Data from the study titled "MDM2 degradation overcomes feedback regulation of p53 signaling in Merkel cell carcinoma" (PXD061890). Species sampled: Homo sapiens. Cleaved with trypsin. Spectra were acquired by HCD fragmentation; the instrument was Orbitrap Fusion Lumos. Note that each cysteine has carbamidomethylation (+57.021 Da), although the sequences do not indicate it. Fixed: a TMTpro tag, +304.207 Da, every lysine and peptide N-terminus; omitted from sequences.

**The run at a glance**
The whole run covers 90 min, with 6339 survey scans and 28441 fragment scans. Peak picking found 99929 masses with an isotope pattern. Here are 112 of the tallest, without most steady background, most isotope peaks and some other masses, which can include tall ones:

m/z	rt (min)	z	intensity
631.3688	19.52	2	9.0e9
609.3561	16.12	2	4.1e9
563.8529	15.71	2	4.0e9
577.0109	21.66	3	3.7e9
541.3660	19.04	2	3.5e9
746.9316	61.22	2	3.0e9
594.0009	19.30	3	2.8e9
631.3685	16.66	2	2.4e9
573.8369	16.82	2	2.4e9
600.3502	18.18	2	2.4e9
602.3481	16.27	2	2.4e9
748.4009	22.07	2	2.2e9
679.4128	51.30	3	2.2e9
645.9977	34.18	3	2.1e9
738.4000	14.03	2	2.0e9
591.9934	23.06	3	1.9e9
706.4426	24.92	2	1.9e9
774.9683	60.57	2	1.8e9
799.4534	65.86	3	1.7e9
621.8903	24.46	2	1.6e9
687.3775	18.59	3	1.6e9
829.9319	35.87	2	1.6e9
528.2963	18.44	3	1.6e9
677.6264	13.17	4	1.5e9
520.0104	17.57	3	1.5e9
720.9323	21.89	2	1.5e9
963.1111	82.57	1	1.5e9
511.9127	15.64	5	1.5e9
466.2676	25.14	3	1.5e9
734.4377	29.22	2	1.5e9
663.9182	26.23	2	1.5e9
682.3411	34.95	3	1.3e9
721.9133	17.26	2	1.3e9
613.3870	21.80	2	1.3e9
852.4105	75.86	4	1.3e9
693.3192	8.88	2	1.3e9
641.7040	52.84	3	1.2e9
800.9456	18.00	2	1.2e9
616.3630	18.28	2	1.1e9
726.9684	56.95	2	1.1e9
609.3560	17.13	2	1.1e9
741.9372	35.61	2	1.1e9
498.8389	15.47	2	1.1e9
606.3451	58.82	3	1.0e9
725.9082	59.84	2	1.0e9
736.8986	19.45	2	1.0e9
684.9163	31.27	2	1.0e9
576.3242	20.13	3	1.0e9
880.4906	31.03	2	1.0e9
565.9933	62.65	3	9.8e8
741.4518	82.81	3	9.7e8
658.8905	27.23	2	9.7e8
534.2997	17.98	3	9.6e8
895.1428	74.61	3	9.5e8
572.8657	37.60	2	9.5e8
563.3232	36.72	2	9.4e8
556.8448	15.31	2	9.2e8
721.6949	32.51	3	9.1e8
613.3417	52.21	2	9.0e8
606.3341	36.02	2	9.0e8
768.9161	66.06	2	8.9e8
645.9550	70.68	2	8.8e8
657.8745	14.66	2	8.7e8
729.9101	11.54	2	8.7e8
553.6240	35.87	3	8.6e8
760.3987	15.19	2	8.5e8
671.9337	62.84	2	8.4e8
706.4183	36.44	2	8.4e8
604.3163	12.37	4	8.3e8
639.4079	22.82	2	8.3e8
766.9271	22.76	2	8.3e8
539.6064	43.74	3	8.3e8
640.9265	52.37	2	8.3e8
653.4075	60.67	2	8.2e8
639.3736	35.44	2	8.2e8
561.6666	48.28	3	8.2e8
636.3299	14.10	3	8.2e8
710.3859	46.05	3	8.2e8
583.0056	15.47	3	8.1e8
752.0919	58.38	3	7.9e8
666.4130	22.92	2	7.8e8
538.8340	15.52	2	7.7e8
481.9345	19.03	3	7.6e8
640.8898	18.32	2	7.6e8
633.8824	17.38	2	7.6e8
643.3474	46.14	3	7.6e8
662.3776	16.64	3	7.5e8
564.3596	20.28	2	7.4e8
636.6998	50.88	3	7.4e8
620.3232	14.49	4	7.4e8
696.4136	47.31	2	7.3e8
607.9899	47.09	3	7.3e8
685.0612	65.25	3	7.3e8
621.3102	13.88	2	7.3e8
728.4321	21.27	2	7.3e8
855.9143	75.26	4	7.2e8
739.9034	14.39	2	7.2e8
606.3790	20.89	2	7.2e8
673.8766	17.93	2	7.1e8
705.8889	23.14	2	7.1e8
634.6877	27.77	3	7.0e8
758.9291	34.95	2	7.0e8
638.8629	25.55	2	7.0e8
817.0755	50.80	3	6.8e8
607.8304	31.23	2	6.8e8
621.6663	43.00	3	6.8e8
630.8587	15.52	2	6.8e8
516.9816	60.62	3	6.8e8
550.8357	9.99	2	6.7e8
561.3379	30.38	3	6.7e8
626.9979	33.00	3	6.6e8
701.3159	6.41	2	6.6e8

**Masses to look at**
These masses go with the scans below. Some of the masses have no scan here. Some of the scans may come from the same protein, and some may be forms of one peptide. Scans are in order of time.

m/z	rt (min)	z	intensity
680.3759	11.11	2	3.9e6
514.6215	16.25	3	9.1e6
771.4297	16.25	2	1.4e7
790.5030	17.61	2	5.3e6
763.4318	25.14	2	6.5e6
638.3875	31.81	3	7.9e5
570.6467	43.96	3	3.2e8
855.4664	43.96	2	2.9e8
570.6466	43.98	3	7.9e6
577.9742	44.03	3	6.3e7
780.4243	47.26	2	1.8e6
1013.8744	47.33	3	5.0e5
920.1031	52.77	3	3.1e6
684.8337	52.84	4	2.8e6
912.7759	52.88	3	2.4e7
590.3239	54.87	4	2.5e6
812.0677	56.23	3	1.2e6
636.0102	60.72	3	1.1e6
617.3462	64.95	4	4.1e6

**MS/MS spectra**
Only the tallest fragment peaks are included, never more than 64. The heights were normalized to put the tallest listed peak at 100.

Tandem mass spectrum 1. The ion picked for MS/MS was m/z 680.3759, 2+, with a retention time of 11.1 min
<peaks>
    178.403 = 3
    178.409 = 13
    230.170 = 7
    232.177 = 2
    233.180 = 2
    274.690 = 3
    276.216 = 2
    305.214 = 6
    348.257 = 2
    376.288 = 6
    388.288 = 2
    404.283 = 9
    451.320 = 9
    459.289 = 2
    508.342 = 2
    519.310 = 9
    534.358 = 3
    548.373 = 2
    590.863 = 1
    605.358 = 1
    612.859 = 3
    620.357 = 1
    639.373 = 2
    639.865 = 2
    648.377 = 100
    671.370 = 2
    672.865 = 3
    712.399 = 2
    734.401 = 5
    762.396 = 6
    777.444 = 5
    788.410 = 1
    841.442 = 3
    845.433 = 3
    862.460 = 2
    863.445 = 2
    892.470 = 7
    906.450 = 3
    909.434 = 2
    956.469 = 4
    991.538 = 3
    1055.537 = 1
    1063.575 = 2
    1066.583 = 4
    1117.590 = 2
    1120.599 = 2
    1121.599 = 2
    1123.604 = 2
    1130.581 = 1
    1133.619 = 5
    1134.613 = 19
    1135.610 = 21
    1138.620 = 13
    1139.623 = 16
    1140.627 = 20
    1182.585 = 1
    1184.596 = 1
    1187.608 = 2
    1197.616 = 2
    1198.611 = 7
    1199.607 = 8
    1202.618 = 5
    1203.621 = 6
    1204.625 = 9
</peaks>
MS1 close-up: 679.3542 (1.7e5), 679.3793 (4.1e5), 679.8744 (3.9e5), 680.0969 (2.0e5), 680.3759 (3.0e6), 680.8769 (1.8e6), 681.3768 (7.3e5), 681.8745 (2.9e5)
Fragment ions:
  451.320 y1+ +K
  508.342 y2+ +G
  909.434 b6+
  605.358 y3-H2O+
  788.410 b5-CH4SO+
  845.433 b6-CH4SO+
  648.377 parent-CH4SO++
  671.370 parent-H2O++
  305.214 whole tag
Suggested sequence: M[Oxidation]GEVDGK
P(correct): 50%
Other possibilities: something else [50%]

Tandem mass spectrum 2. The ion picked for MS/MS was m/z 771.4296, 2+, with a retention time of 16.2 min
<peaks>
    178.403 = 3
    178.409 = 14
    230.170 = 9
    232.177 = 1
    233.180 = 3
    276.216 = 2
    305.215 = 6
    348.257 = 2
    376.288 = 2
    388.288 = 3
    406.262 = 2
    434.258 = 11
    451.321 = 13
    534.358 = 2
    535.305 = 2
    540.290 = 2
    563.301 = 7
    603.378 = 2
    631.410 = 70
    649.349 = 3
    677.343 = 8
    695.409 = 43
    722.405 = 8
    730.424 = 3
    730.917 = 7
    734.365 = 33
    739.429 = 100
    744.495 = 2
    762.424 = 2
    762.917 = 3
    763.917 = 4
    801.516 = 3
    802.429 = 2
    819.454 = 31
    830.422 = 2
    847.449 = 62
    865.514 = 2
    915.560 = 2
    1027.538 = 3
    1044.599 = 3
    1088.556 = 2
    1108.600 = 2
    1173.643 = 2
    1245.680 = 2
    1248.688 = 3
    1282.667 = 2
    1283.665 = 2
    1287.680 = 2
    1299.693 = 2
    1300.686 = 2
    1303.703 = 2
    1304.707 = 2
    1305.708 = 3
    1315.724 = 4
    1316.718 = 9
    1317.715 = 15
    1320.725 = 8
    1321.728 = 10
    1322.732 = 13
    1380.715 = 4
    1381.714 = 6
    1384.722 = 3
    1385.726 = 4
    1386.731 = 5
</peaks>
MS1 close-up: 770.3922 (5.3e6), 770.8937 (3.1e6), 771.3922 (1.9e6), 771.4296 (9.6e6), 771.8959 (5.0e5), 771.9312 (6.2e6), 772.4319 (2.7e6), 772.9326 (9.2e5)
Fragment ions:
  451.321 y1+ +K
  695.409 y3+ +PM[Oxidation]
  865.514 y5+ +GI
  1108.600 y7+ +EN
  434.258 b1+ +E
  563.301 b2+ +E
  677.343 b3+ +N
  734.365 b4+ +G
  847.449 b5+ +I
  534.358 y2-CH4SO+
  631.410 y3-CH4SO+
  744.495 y4-CH4SO+
  801.516 y5-CH4SO+
  915.560 y6-CH4SO+
  1044.599 y7-CH4SO+
  830.422 b5-NH3+
  1027.538 b7-CH4SO+
  406.262 a1+
  535.305 a2+
  649.349 a3+
  819.454 a5+
  739.429 parent-CH4SO++
  762.424 parent-H2O++
  762.917 parent-NH3++
  305.215 whole tag
Suggested sequence: EENGIPM[Oxidation]K
P(correct): 99%

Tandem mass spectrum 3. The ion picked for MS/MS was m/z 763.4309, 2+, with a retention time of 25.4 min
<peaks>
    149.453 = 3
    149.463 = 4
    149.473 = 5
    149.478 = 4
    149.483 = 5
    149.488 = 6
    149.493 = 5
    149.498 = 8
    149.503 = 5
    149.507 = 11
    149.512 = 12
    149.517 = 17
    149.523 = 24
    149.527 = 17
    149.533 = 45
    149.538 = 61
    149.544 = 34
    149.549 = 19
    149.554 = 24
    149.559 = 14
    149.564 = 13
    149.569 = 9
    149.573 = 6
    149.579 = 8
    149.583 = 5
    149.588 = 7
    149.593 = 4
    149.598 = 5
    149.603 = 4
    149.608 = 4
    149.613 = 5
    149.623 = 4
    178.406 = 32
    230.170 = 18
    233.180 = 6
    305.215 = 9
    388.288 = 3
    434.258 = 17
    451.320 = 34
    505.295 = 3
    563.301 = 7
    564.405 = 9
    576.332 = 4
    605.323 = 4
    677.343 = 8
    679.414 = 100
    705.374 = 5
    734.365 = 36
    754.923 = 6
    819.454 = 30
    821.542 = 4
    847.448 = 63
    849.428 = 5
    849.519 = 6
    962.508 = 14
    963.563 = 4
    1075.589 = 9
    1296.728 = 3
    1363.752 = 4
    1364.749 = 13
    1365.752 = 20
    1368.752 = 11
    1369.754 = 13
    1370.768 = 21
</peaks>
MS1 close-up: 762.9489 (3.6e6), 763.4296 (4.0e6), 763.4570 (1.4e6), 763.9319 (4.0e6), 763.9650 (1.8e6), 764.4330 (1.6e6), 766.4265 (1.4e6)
Compared with scan 2, the neutral mass is about 16.00 Da lighter. Shared peaks include scan 2's b1+, b2+, b3+, b4+, b5+ and y1+. Shifted by that mass: scan 2's y3+ to 679.414, y5+ to 849.519.
Fragment ions:
  451.320 y1+ +K
  679.414 y3+ +PM
  849.519 y5+ +GI
  963.563 y6+ +N
  434.258 b1+ +E
  563.301 b2+ +E
  677.343 b3+ +N
  734.365 b4+ +G
  847.448 b5+ +I
  1075.589 y7-NH3+
  819.454 a5+
  754.923 parent-NH3++
  305.215 whole tag
Suggested sequence: EENGIPMK
P(correct): 99%

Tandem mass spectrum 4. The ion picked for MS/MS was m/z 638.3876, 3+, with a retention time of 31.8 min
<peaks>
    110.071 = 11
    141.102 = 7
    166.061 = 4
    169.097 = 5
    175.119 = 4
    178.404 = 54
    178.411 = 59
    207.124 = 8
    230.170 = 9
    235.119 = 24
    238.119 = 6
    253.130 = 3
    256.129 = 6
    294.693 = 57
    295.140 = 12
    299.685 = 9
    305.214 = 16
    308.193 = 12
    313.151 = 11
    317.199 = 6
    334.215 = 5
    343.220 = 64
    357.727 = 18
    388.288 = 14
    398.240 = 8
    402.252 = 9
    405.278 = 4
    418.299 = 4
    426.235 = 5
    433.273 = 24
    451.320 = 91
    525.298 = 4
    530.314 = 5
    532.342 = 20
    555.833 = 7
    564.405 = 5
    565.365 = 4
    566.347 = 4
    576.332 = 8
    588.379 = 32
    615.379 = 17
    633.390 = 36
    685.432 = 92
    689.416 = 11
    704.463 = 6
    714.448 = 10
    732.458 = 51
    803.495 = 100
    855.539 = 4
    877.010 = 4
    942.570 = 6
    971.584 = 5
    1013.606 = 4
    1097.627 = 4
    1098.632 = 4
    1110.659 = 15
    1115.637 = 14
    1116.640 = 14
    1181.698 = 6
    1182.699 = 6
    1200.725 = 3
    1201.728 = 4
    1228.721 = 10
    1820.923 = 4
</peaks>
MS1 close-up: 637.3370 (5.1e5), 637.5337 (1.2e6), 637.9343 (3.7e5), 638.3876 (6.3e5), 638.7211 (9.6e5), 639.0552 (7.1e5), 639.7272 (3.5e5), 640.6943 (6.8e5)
Fragment ions:
  451.320 y1+ +K
  588.379 y2+ +H
  294.693 y2++
  685.432 y3+ +P
  343.220 y3++
  855.539 y5+ +GL
  942.570 y6+ +S
  1013.606 y7+ +A
  1110.659 y8+ +P
  555.833 y8++
  1181.698 y9+ +A
  433.273 b1+ +Q
  532.342 b2+ +V
  633.390 b3+ +T
  732.458 b4+ +V
  803.495 b5+ +A
  971.584 b7+ +PA
  1115.637 b9+ +SG
  1228.721 b10+ +L
  615.379 b3-H2O+
  714.448 b4-H2O+
  1097.627 b9-H2O+
  405.278 a1+
  704.463 a4+
  1200.725 a10+
  141.102 int AP-CO
  169.097 int AP
  207.124 int PH-CO
  235.119 int PH
  238.119 int PAS-H2O
  256.129 int PAS
  313.151 int PASG
  426.235 int PASGL
  110.071 imm. H
  305.214 whole tag
  1098.632 b9-H2O+ M+1
  1116.640 b9+ M+1
  1182.699 y9+ M+1
  1201.728 a10+ M+1
Suggested sequence: QVTVAPASGLPHK
P(correct): 99%

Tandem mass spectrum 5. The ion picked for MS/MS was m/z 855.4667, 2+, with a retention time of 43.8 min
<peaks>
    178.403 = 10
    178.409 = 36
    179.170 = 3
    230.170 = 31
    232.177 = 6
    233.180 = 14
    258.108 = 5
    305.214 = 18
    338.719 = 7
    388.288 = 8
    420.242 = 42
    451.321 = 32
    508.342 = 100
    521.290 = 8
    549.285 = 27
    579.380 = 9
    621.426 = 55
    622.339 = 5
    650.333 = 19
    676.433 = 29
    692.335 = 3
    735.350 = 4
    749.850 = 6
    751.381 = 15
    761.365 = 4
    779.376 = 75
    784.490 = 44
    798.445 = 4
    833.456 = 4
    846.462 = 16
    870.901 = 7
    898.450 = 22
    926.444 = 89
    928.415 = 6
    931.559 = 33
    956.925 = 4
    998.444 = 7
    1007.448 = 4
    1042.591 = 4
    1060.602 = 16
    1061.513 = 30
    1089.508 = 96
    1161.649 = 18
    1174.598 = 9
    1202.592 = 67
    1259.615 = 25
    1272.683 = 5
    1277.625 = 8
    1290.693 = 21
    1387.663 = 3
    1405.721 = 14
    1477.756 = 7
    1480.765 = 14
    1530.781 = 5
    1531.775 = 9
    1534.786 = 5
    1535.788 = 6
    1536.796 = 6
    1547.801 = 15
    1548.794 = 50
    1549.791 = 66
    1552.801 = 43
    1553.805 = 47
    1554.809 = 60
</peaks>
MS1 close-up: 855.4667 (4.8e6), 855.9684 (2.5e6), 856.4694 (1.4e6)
Fragment ions:
  451.321 y1+ +K
  508.342 y2+ +G
  621.426 y3+ +L
  784.490 y4+ +Y
  931.559 y5+ +F
  1060.602 y6+ +E
  1161.649 y7+ +T
  1290.693 y8+ +E
  420.242 b1+ +D
  549.285 b2+ +E
  650.333 b3+ +T
  779.376 b4+ +E
  926.444 b5+ +F
  1089.508 b6+ +Y
  1202.592 b7+ +L
  1259.615 b8+ +G
  1042.591 y6-H2O+
  1272.683 y8-H2O+
  761.365 b4-H2O+
  521.290 a2+
  622.339 a3+
  751.381 a4+
  898.450 a5+
  1061.513 a6+
  1174.598 a7+
  846.462 parent-H2O++
  305.214 whole tag
Suggested sequence: DETEFYLGK
P(correct): 99%

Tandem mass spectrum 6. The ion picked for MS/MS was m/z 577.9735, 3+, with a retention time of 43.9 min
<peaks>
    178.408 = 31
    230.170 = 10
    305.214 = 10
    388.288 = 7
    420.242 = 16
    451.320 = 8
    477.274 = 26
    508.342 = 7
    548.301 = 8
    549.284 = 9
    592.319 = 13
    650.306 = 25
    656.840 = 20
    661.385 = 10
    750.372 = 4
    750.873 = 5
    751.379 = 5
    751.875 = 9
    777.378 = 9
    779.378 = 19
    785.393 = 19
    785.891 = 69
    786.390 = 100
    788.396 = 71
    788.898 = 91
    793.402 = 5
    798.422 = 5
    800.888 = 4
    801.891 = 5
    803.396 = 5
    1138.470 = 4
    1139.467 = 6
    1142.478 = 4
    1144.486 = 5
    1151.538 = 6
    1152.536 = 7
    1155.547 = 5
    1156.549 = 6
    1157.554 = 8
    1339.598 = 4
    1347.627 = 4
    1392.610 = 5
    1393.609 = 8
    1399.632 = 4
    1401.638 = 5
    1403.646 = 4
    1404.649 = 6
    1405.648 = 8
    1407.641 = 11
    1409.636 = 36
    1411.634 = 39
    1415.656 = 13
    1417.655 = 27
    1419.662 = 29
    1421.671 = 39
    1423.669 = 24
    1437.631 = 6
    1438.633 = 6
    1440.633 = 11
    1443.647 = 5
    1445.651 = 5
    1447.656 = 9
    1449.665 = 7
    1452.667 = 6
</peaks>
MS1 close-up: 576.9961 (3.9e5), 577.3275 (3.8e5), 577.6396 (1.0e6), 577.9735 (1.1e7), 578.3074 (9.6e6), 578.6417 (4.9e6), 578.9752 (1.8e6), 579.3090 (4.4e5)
Fragment ions: no assignments
Suggested sequence: no confident match

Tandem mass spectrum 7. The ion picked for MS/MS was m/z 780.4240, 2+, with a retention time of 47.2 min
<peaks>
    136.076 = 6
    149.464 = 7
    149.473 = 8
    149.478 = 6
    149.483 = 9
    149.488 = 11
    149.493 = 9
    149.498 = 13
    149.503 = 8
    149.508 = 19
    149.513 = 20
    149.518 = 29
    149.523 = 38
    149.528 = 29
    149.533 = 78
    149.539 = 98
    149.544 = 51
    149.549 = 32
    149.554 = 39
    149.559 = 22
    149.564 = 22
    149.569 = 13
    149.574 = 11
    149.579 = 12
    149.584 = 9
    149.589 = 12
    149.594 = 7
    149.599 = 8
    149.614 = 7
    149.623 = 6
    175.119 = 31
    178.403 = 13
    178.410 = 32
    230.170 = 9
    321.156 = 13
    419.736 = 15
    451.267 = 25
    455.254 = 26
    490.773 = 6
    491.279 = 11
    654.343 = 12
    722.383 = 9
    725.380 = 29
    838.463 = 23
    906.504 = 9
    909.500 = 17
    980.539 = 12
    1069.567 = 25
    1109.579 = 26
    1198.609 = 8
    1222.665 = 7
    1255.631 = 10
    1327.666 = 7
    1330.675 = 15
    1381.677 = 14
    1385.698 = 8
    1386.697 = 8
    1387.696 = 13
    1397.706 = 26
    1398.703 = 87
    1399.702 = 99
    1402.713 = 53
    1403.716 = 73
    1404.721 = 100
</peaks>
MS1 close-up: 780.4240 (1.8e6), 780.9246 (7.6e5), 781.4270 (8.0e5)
Fragment ions:
  175.119 y1+ +R
  451.267 y3+ +LY
  722.383 y6+ +AAE
  906.504 y8+ +AL
  1069.567 y9+ +Y
  1198.609 y10+ +E
  491.279 b2+ +GE
  654.343 b3+ +Y
  725.380 b4+ +A
  838.463 b5+ +L
  909.500 b6+ +A
  980.539 b7+ +A
  1109.579 b8+ +E
  1222.665 b9+ +L
  321.156 y2-NH3+
  136.076 imm. Y
Suggested sequence: GEYALAAELYR
P(correct): 99%

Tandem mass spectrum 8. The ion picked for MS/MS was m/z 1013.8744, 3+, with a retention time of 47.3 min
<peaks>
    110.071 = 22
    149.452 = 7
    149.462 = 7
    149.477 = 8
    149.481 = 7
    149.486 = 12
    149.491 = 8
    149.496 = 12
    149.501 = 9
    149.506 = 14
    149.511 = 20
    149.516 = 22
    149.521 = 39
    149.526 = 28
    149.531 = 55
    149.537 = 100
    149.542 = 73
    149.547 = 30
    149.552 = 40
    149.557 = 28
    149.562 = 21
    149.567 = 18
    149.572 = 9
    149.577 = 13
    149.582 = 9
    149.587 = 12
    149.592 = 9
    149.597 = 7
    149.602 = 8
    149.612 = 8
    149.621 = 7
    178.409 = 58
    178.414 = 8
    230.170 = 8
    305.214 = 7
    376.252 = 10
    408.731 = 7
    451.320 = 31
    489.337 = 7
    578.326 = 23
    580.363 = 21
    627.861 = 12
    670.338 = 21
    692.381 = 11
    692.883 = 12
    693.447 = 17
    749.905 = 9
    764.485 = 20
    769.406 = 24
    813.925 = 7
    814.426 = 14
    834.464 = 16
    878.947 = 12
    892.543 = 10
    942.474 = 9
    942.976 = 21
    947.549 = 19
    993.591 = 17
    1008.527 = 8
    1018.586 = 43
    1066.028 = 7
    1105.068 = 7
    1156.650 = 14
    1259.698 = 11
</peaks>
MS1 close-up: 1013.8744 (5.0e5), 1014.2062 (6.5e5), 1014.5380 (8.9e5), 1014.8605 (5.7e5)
Fragment ions:
  451.320 y1+ +K
  580.363 y2+ +E
  693.447 y3+ +L
  764.485 y4+ +A
  892.543 y5+ +Q
  993.591 y6+ +T
  1156.650 y7+ +Y
  942.976 y13++
  376.252 b1+ +A
  489.337 b2+ +I
  834.464 b6+
  947.549 b7+ +L
  1018.586 b8+ +A
  578.326 b9++ +H
  627.861 b10++ +V
  692.381 b11++ +E
  813.925 b13++ +NE
  942.474 b15++ +EQ
  110.071 imm. H
  305.214 whole tag
  692.883 b11++ M+1
Suggested sequence: AINSSGLAHVENEEQYTQALEK
P(correct): 90%

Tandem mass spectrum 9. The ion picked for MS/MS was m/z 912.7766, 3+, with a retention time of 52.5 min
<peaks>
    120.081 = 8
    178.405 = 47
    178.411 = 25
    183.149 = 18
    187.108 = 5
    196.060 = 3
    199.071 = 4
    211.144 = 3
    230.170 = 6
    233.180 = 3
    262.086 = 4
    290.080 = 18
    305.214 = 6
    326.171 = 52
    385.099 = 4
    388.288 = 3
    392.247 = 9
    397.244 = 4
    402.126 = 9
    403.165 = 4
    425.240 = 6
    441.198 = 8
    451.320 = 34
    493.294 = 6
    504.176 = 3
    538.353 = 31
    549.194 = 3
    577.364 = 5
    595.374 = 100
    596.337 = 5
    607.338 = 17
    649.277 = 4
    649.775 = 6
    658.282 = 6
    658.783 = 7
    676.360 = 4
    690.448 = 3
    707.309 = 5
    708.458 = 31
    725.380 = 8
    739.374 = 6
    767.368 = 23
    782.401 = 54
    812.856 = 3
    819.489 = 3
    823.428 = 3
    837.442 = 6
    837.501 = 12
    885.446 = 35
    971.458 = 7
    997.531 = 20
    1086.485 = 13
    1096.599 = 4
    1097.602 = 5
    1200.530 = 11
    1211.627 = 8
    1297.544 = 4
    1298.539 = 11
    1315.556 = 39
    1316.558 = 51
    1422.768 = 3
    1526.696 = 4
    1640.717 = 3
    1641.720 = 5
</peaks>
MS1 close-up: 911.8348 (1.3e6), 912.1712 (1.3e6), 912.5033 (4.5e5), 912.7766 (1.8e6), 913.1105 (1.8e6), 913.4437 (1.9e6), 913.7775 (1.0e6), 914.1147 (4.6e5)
Fragment ions:
  451.320 y1+ +K
  538.353 y2+ +S
  595.374 y3+ +G
  708.458 y4+ +I
  837.501 y5+ +E
  997.531 y6+ +C
  1096.599 y7+ +V
  1211.627 y8+ +D
  392.247 b1+ +S
  493.294 b2+ +T
  607.338 b3+ +N
  767.368 b4+ +C
  971.458 b6+ +FG
  1086.485 b7+ +D
  1200.530 b8+ +N
  1315.556 b9+ +D
  1640.717 b12+ +PID
  577.364 y3-H2O+
  690.448 y4-H2O+
  819.489 y5-H2O+
  1297.544 b9-H2O+
  1298.539 b9-NH3+
  739.374 a4+
  183.149 int PI-CO
  211.144 int PI
  262.086 int CE-CO
  290.080 int CE
  326.171 int DPI
  402.126 int GDND
  403.165 int CEI
  425.240 int PIDV
  441.198 int DPID
  504.176 int DVCE
  120.081 imm. F
  305.214 whole tag
  1097.602 y7+ M+1
  1316.558 b9+ M+1
  1641.720 b12+ M+1
Suggested sequence: STNCFGDNDPIDVCEIGSK
P(correct): 99%

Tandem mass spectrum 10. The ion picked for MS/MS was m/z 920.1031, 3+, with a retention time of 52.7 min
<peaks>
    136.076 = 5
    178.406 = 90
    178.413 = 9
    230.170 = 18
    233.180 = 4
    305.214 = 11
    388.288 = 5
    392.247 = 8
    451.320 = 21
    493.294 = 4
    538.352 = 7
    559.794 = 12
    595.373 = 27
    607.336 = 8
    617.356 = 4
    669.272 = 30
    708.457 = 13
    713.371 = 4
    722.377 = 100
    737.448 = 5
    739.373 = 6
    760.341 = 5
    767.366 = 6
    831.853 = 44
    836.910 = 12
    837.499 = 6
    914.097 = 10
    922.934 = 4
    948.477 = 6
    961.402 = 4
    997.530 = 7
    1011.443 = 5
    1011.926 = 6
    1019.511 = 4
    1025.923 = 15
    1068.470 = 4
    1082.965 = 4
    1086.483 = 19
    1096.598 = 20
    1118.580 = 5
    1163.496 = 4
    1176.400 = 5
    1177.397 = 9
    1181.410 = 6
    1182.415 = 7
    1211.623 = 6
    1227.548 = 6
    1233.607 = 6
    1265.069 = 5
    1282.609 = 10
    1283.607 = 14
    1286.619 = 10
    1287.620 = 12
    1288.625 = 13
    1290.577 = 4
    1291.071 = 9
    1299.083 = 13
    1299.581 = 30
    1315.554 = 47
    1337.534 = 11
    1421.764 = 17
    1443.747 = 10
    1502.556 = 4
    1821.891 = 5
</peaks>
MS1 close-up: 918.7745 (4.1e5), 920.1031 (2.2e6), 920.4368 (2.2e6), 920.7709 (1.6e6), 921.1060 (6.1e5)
Against scan 9, the neutral mass is about 21.98 Da heavier. Shared peaks include scan 9's b9+, y1+, y2+, y3+, y4+, y5+, y6+ and y7+. Shifted by that mass: that scan's y8+ to 1233.607.
Fragment ions:
  451.320 y1+ +K
  538.352 y2+ +S
  595.373 y3+ +G
  708.457 y4+ +I
  837.499 y5+ +E
  997.530 y6+ +C
  1096.598 y7+ +V
  1233.607 y8+ +D[Cation:Na]
  1443.747 y10+ +PI
  722.377 y10++
  836.910 y12++ +ND
  922.934 y14++ +GD
  392.247 b1+ +S
  493.294 b2+ +T
  607.336 b3+ +N
  767.366 b4+ +C
  1086.483 b7+ +FGD
  1315.554 b9+ +ND
  713.371 y10-H2O++
  1068.470 b7-H2O+
  739.373 a4+
  914.097 parent-H2O+++
  305.214 whole tag
Suggested sequence: STNCFGDNDPIDVCEIGSK plus a sodium ion in place of a proton (+21.982 Da), site not determined
P(correct): 90%

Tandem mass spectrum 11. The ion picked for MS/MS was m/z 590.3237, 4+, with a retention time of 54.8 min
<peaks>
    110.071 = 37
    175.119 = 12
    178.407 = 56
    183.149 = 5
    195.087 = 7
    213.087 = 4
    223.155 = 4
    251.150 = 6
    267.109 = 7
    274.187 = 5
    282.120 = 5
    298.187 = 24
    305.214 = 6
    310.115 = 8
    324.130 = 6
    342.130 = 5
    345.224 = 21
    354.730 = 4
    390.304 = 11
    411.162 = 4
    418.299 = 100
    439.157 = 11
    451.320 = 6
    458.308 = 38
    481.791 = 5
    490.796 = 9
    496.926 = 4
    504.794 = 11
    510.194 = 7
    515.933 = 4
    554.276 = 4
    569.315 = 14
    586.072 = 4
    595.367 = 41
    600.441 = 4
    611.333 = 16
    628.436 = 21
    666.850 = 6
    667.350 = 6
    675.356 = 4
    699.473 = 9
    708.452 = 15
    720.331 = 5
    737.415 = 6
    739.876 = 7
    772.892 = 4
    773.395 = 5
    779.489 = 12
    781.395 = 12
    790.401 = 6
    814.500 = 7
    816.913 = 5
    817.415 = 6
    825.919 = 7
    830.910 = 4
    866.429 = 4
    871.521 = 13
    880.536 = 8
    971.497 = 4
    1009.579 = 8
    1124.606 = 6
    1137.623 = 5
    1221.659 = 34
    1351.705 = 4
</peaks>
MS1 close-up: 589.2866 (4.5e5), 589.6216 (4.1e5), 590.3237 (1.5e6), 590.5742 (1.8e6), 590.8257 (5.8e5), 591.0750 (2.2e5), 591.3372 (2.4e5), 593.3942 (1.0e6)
Fragment ions:
  175.119 y1+ +R
  274.187 y2+ +V
  345.224 y3+ +A
  458.308 y4+ +L
  595.367 y5+ +H
  298.187 y5++
  708.452 y6+ +L
  354.730 y6++
  779.489 y7+ +A
  880.536 y8+ +T
  1009.579 y9+ +E
  1124.606 y10+ +D
  1221.659 y11+ +P
  611.333 y11++
  772.892 y14++ +GHE
  418.299 b1+ +I
  628.436 b3+ +PL
  699.473 b4+ +A
  814.500 b5+ +N[Deamidated]
  871.521 b6+ +G
  504.794 b7++ +H
  1137.623 b8+ +E
  569.315 b8++
  675.356 b10++ +PD
  739.876 b11++ +E
  790.401 b12++ +T
  825.919 b13++ +A
  781.395 b12-H2O++
  816.913 b13-H2O++
  390.304 a1+
  600.441 a3+
  586.072 parent-NH3++++
  195.087 int GH
  213.087 int PD
  223.155 int LH-CO
  251.150 int LH
  267.109 int HE
  310.115 int N[Deamidated]GH
  324.130 int GHE
  342.130 int EPD
  439.157 int N[Deamidated]GHE
  110.071 imm. H
  305.214 whole tag
  773.395 y14++ M+1
  817.415 b13-H2O++ M+1
Suggested sequence: IPLAN[Deamidated]GHEPDETALHLAVR
P(correct): 99%

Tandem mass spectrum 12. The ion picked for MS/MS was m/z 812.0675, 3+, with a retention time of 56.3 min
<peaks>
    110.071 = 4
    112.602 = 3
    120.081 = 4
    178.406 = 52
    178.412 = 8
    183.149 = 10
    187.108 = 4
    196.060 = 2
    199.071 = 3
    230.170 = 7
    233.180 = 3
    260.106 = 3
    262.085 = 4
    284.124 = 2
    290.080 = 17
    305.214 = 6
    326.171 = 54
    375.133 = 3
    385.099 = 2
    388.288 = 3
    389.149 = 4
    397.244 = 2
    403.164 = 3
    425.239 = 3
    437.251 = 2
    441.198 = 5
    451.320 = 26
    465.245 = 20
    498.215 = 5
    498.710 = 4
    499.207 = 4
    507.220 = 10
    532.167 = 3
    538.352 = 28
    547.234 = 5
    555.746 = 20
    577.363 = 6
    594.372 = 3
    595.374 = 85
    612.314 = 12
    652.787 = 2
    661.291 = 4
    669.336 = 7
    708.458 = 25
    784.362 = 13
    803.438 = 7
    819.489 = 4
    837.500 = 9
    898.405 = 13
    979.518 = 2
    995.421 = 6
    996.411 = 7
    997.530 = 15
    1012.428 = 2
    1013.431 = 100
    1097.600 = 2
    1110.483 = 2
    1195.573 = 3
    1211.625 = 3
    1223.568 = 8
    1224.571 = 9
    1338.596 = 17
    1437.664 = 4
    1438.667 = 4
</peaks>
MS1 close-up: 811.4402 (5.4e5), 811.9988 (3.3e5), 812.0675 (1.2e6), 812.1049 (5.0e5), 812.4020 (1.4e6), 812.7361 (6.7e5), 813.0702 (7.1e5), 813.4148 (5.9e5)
Relative to scan 9, the neutral mass is about 302.13 Da lighter. Shared peaks include scan 9's y1+, y2+, y3+, y4+, y5+, y6+ and y8+. Moved by the same mass: scan 9's b4+ to 465.245 (b1+ here), b6+ to 669.336 (b3+ here), b7+ to 784.362 (b4+ here), b8+ to 898.405 (b5+ here), b9+ to 1013.431 (b6+ here).
Fragment ions:
  451.320 y1+ +K
  538.352 y2+ +S
  595.374 y3+ +G
  708.458 y4+ +I
  837.500 y5+ +E
  997.530 y6+ +C
  1211.625 y8+ +DV
  465.245 b1+ +C
  612.314 b2+ +F
  669.336 b3+ +G
  784.362 b4+ +D
  898.405 b5+ +N
  1013.431 b6+ +D
  1110.483 b7+ +P
  1223.568 b8+ +I
  1338.596 b9+ +D
  1437.664 b10+ +V
  577.363 y3-H2O+
  819.489 y5-H2O+
  979.518 y6-H2O+
  995.421 b6-H2O+
  996.411 b6-NH3+
  437.251 a1+
  1195.573 a8+
  260.106 int VC
  262.085 int CE-CO
  290.080 int CE
  326.171 int DPI
  375.133 int DVC
  389.149 int VCE
  403.164 int CEI
  425.239 int PIDV
  441.198 int DPID
  120.081 imm. F
  305.214 whole tag
  1224.571 b8+ M+1
  1438.667 b10+ M+1
Suggested sequence: CFGDNDPIDVCEIGSK
P(correct): 99%

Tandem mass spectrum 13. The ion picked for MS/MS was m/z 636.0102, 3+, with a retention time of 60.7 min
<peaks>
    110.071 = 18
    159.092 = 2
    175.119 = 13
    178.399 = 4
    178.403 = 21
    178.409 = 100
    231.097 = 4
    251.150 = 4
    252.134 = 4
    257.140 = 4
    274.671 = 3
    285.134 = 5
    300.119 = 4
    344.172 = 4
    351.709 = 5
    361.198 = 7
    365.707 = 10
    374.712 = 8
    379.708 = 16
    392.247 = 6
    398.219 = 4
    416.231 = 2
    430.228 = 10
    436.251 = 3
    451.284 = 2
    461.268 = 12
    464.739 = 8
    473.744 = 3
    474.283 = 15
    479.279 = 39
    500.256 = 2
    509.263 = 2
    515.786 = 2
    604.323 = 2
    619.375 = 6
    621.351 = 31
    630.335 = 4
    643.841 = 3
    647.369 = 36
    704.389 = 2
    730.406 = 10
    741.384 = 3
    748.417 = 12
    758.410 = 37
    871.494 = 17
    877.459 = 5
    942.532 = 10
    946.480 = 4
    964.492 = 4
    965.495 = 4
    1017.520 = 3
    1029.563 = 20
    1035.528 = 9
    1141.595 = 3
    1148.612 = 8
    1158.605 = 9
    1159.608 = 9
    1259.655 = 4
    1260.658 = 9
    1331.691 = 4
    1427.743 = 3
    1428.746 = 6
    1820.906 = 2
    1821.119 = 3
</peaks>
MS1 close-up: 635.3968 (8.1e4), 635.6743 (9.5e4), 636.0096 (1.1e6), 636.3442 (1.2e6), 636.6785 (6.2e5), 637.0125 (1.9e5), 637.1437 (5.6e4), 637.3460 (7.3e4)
Fragment ions:
  175.119 y1+ +R
  361.198 y2+ +W
  474.283 y3+ +L
  621.351 y4+ +F
  758.410 y5+ +H
  379.708 y5++
  871.494 y6+ +L
  436.251 y6++
  942.532 y7+ +A
  1029.563 y8+ +S
  1158.605 y9+ +E
  1259.655 y10+ +T
  630.335 y10++
  1427.743 y12+ +PA
  392.247 b1+ +S
  479.279 b2+ +S
  647.369 b4+ +PA
  748.417 b5+ +T
  877.459 b6+ +E
  964.492 b7+ +S
  1035.528 b8+ +A
  1148.612 b9+ +L
  344.172 y2-NH3+
  604.323 y4-NH3+
  741.384 y5-NH3+
  461.268 b2-H2O+
  730.406 b5-H2O+
  946.480 b7-H2O+
  1017.520 b8-H2O+
  451.284 a2+
  619.375 a4+
  231.097 int TE
  251.150 int LH
  257.140 int HF-CO
  285.134 int HF
  398.219 int LHF
  110.071 imm. H
  159.092 imm. W
  965.495 b7+ M+1
  1159.608 y9+ M+1
Suggested sequence: SSPATESALHFLWR
P(correct): 99%

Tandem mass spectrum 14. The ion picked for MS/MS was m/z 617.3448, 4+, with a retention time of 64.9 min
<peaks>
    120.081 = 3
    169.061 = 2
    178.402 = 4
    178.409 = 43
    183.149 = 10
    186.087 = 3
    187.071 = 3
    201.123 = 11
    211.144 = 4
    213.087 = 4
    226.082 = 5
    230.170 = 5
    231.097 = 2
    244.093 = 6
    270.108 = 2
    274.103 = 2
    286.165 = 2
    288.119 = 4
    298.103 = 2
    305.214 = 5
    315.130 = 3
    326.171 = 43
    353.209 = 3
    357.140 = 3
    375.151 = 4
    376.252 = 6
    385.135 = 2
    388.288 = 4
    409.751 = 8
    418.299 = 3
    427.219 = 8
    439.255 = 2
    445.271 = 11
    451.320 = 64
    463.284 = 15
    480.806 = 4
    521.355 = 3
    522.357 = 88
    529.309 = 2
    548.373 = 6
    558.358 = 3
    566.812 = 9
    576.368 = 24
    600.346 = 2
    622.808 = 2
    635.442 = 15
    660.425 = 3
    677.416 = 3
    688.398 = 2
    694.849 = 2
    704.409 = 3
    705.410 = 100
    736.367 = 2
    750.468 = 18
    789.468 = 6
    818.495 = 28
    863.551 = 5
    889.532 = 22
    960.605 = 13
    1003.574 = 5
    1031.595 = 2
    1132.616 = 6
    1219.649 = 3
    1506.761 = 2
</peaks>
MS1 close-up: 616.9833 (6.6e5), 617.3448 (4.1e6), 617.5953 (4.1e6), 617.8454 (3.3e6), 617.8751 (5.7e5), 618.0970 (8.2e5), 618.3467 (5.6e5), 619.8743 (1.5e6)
Fragment ions:
  451.320 y1+ +K
  522.357 y2+ +A
  635.442 y3+ +I
  750.468 y4+ +D
  863.551 y5+ +L
  960.605 y6+ +P
  480.806 y6++
  376.252 b1+ +A
  463.284 b2+ +S
  576.368 b3+ +I
  705.410 b4+ +E
  818.495 b5+ +I
  889.532 b6+ +A
  1003.574 b7+ +N
  1132.616 b8+ +E
  1219.649 b9+ +S
  1506.761 b12+ +GET
  445.271 b2-H2O+
  558.358 b3-H2O+
  548.373 a3+
  677.416 a4+
  169.061 int GE-H2O
  183.149 int PL-CO
  186.087 int AN
  187.071 int GE
  201.123 int SI
  211.144 int PL
  213.087 int ET-H2O
  226.082 int NE-H2O
  231.097 int ET
  244.093 int NE
  270.108 int GET-H2O
  274.103 int ESG
  288.119 int GET
  315.130 int ANE
  326.171 int PLD
  375.151 int SGET
  427.219 int TPLD
  439.255 int PLDI
  305.214 whole tag
Suggested sequence: ASIEIANESGETPLDIAK
P(correct): 99%

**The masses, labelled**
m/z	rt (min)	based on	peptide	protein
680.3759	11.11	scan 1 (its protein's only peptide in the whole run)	M[Oxidation]GEVDGK (uncertain)	DOCK4, if the peptide is right (rests on one peptide)
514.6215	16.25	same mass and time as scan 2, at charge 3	EENGIPM[Oxidation]K	PPA2
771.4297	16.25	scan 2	EENGIPM[Oxidation]K	PPA2
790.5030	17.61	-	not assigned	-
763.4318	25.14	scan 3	EENGIPMK	PPA2
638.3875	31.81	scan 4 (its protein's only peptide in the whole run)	QVTVAPASGLPHK	ABL1 (rests on one peptide)
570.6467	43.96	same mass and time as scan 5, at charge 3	DETEFYLGK	RPL35A
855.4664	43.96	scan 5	DETEFYLGK	RPL35A
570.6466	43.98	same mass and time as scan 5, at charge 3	DETEFYLGK	RPL35A
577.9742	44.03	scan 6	not assigned	-
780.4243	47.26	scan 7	GEYALAAELYR	SHPRH
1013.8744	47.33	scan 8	AINSSGLAHVENEEQYTQALEK	ASAP2
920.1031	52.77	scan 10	STNCFGDNDPIDVCEIGSK with a sodium ion in place of a proton (+21.982 Da); the site is not settled	PPA2
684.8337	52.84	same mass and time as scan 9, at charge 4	STNCFGDNDPIDVCEIGSK	PPA2
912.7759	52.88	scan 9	STNCFGDNDPIDVCEIGSK	PPA2
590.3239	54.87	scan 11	IPLAN[Deamidated]GHEPDETALHLAVR	ASAP2
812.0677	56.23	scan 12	CFGDNDPIDVCEIGSK	PPA2
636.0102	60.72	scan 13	SSPATESALHFLWR	SHPRH
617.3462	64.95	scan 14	ASIEIANESGETPLDIAK	ASAP2

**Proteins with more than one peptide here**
- Scans 2, 3, 9, 10 and 12: 3 peptides of Inorganic pyrophosphatase 2, mitochondrial (PPA2, Q9H2U2). These scans cover residues 74-81 and 158-176 of its 334 residues.
- Scans 7 and 13: 2 peptides of E3 ubiquitin-protein ligase SHPRH (SHPRH, Q149N8). These scans cover residues 323-336 and 1038-1048 of its 1683 residues.
- Scans 8, 11 and 14: 3 peptides of Arf-GAP with SH3 domain, ANK repeat and PH domain-containing protein 2 (ASAP2, O43150). These scans cover residues 60-81, 576-594 and 645-662 of its 1006 residues.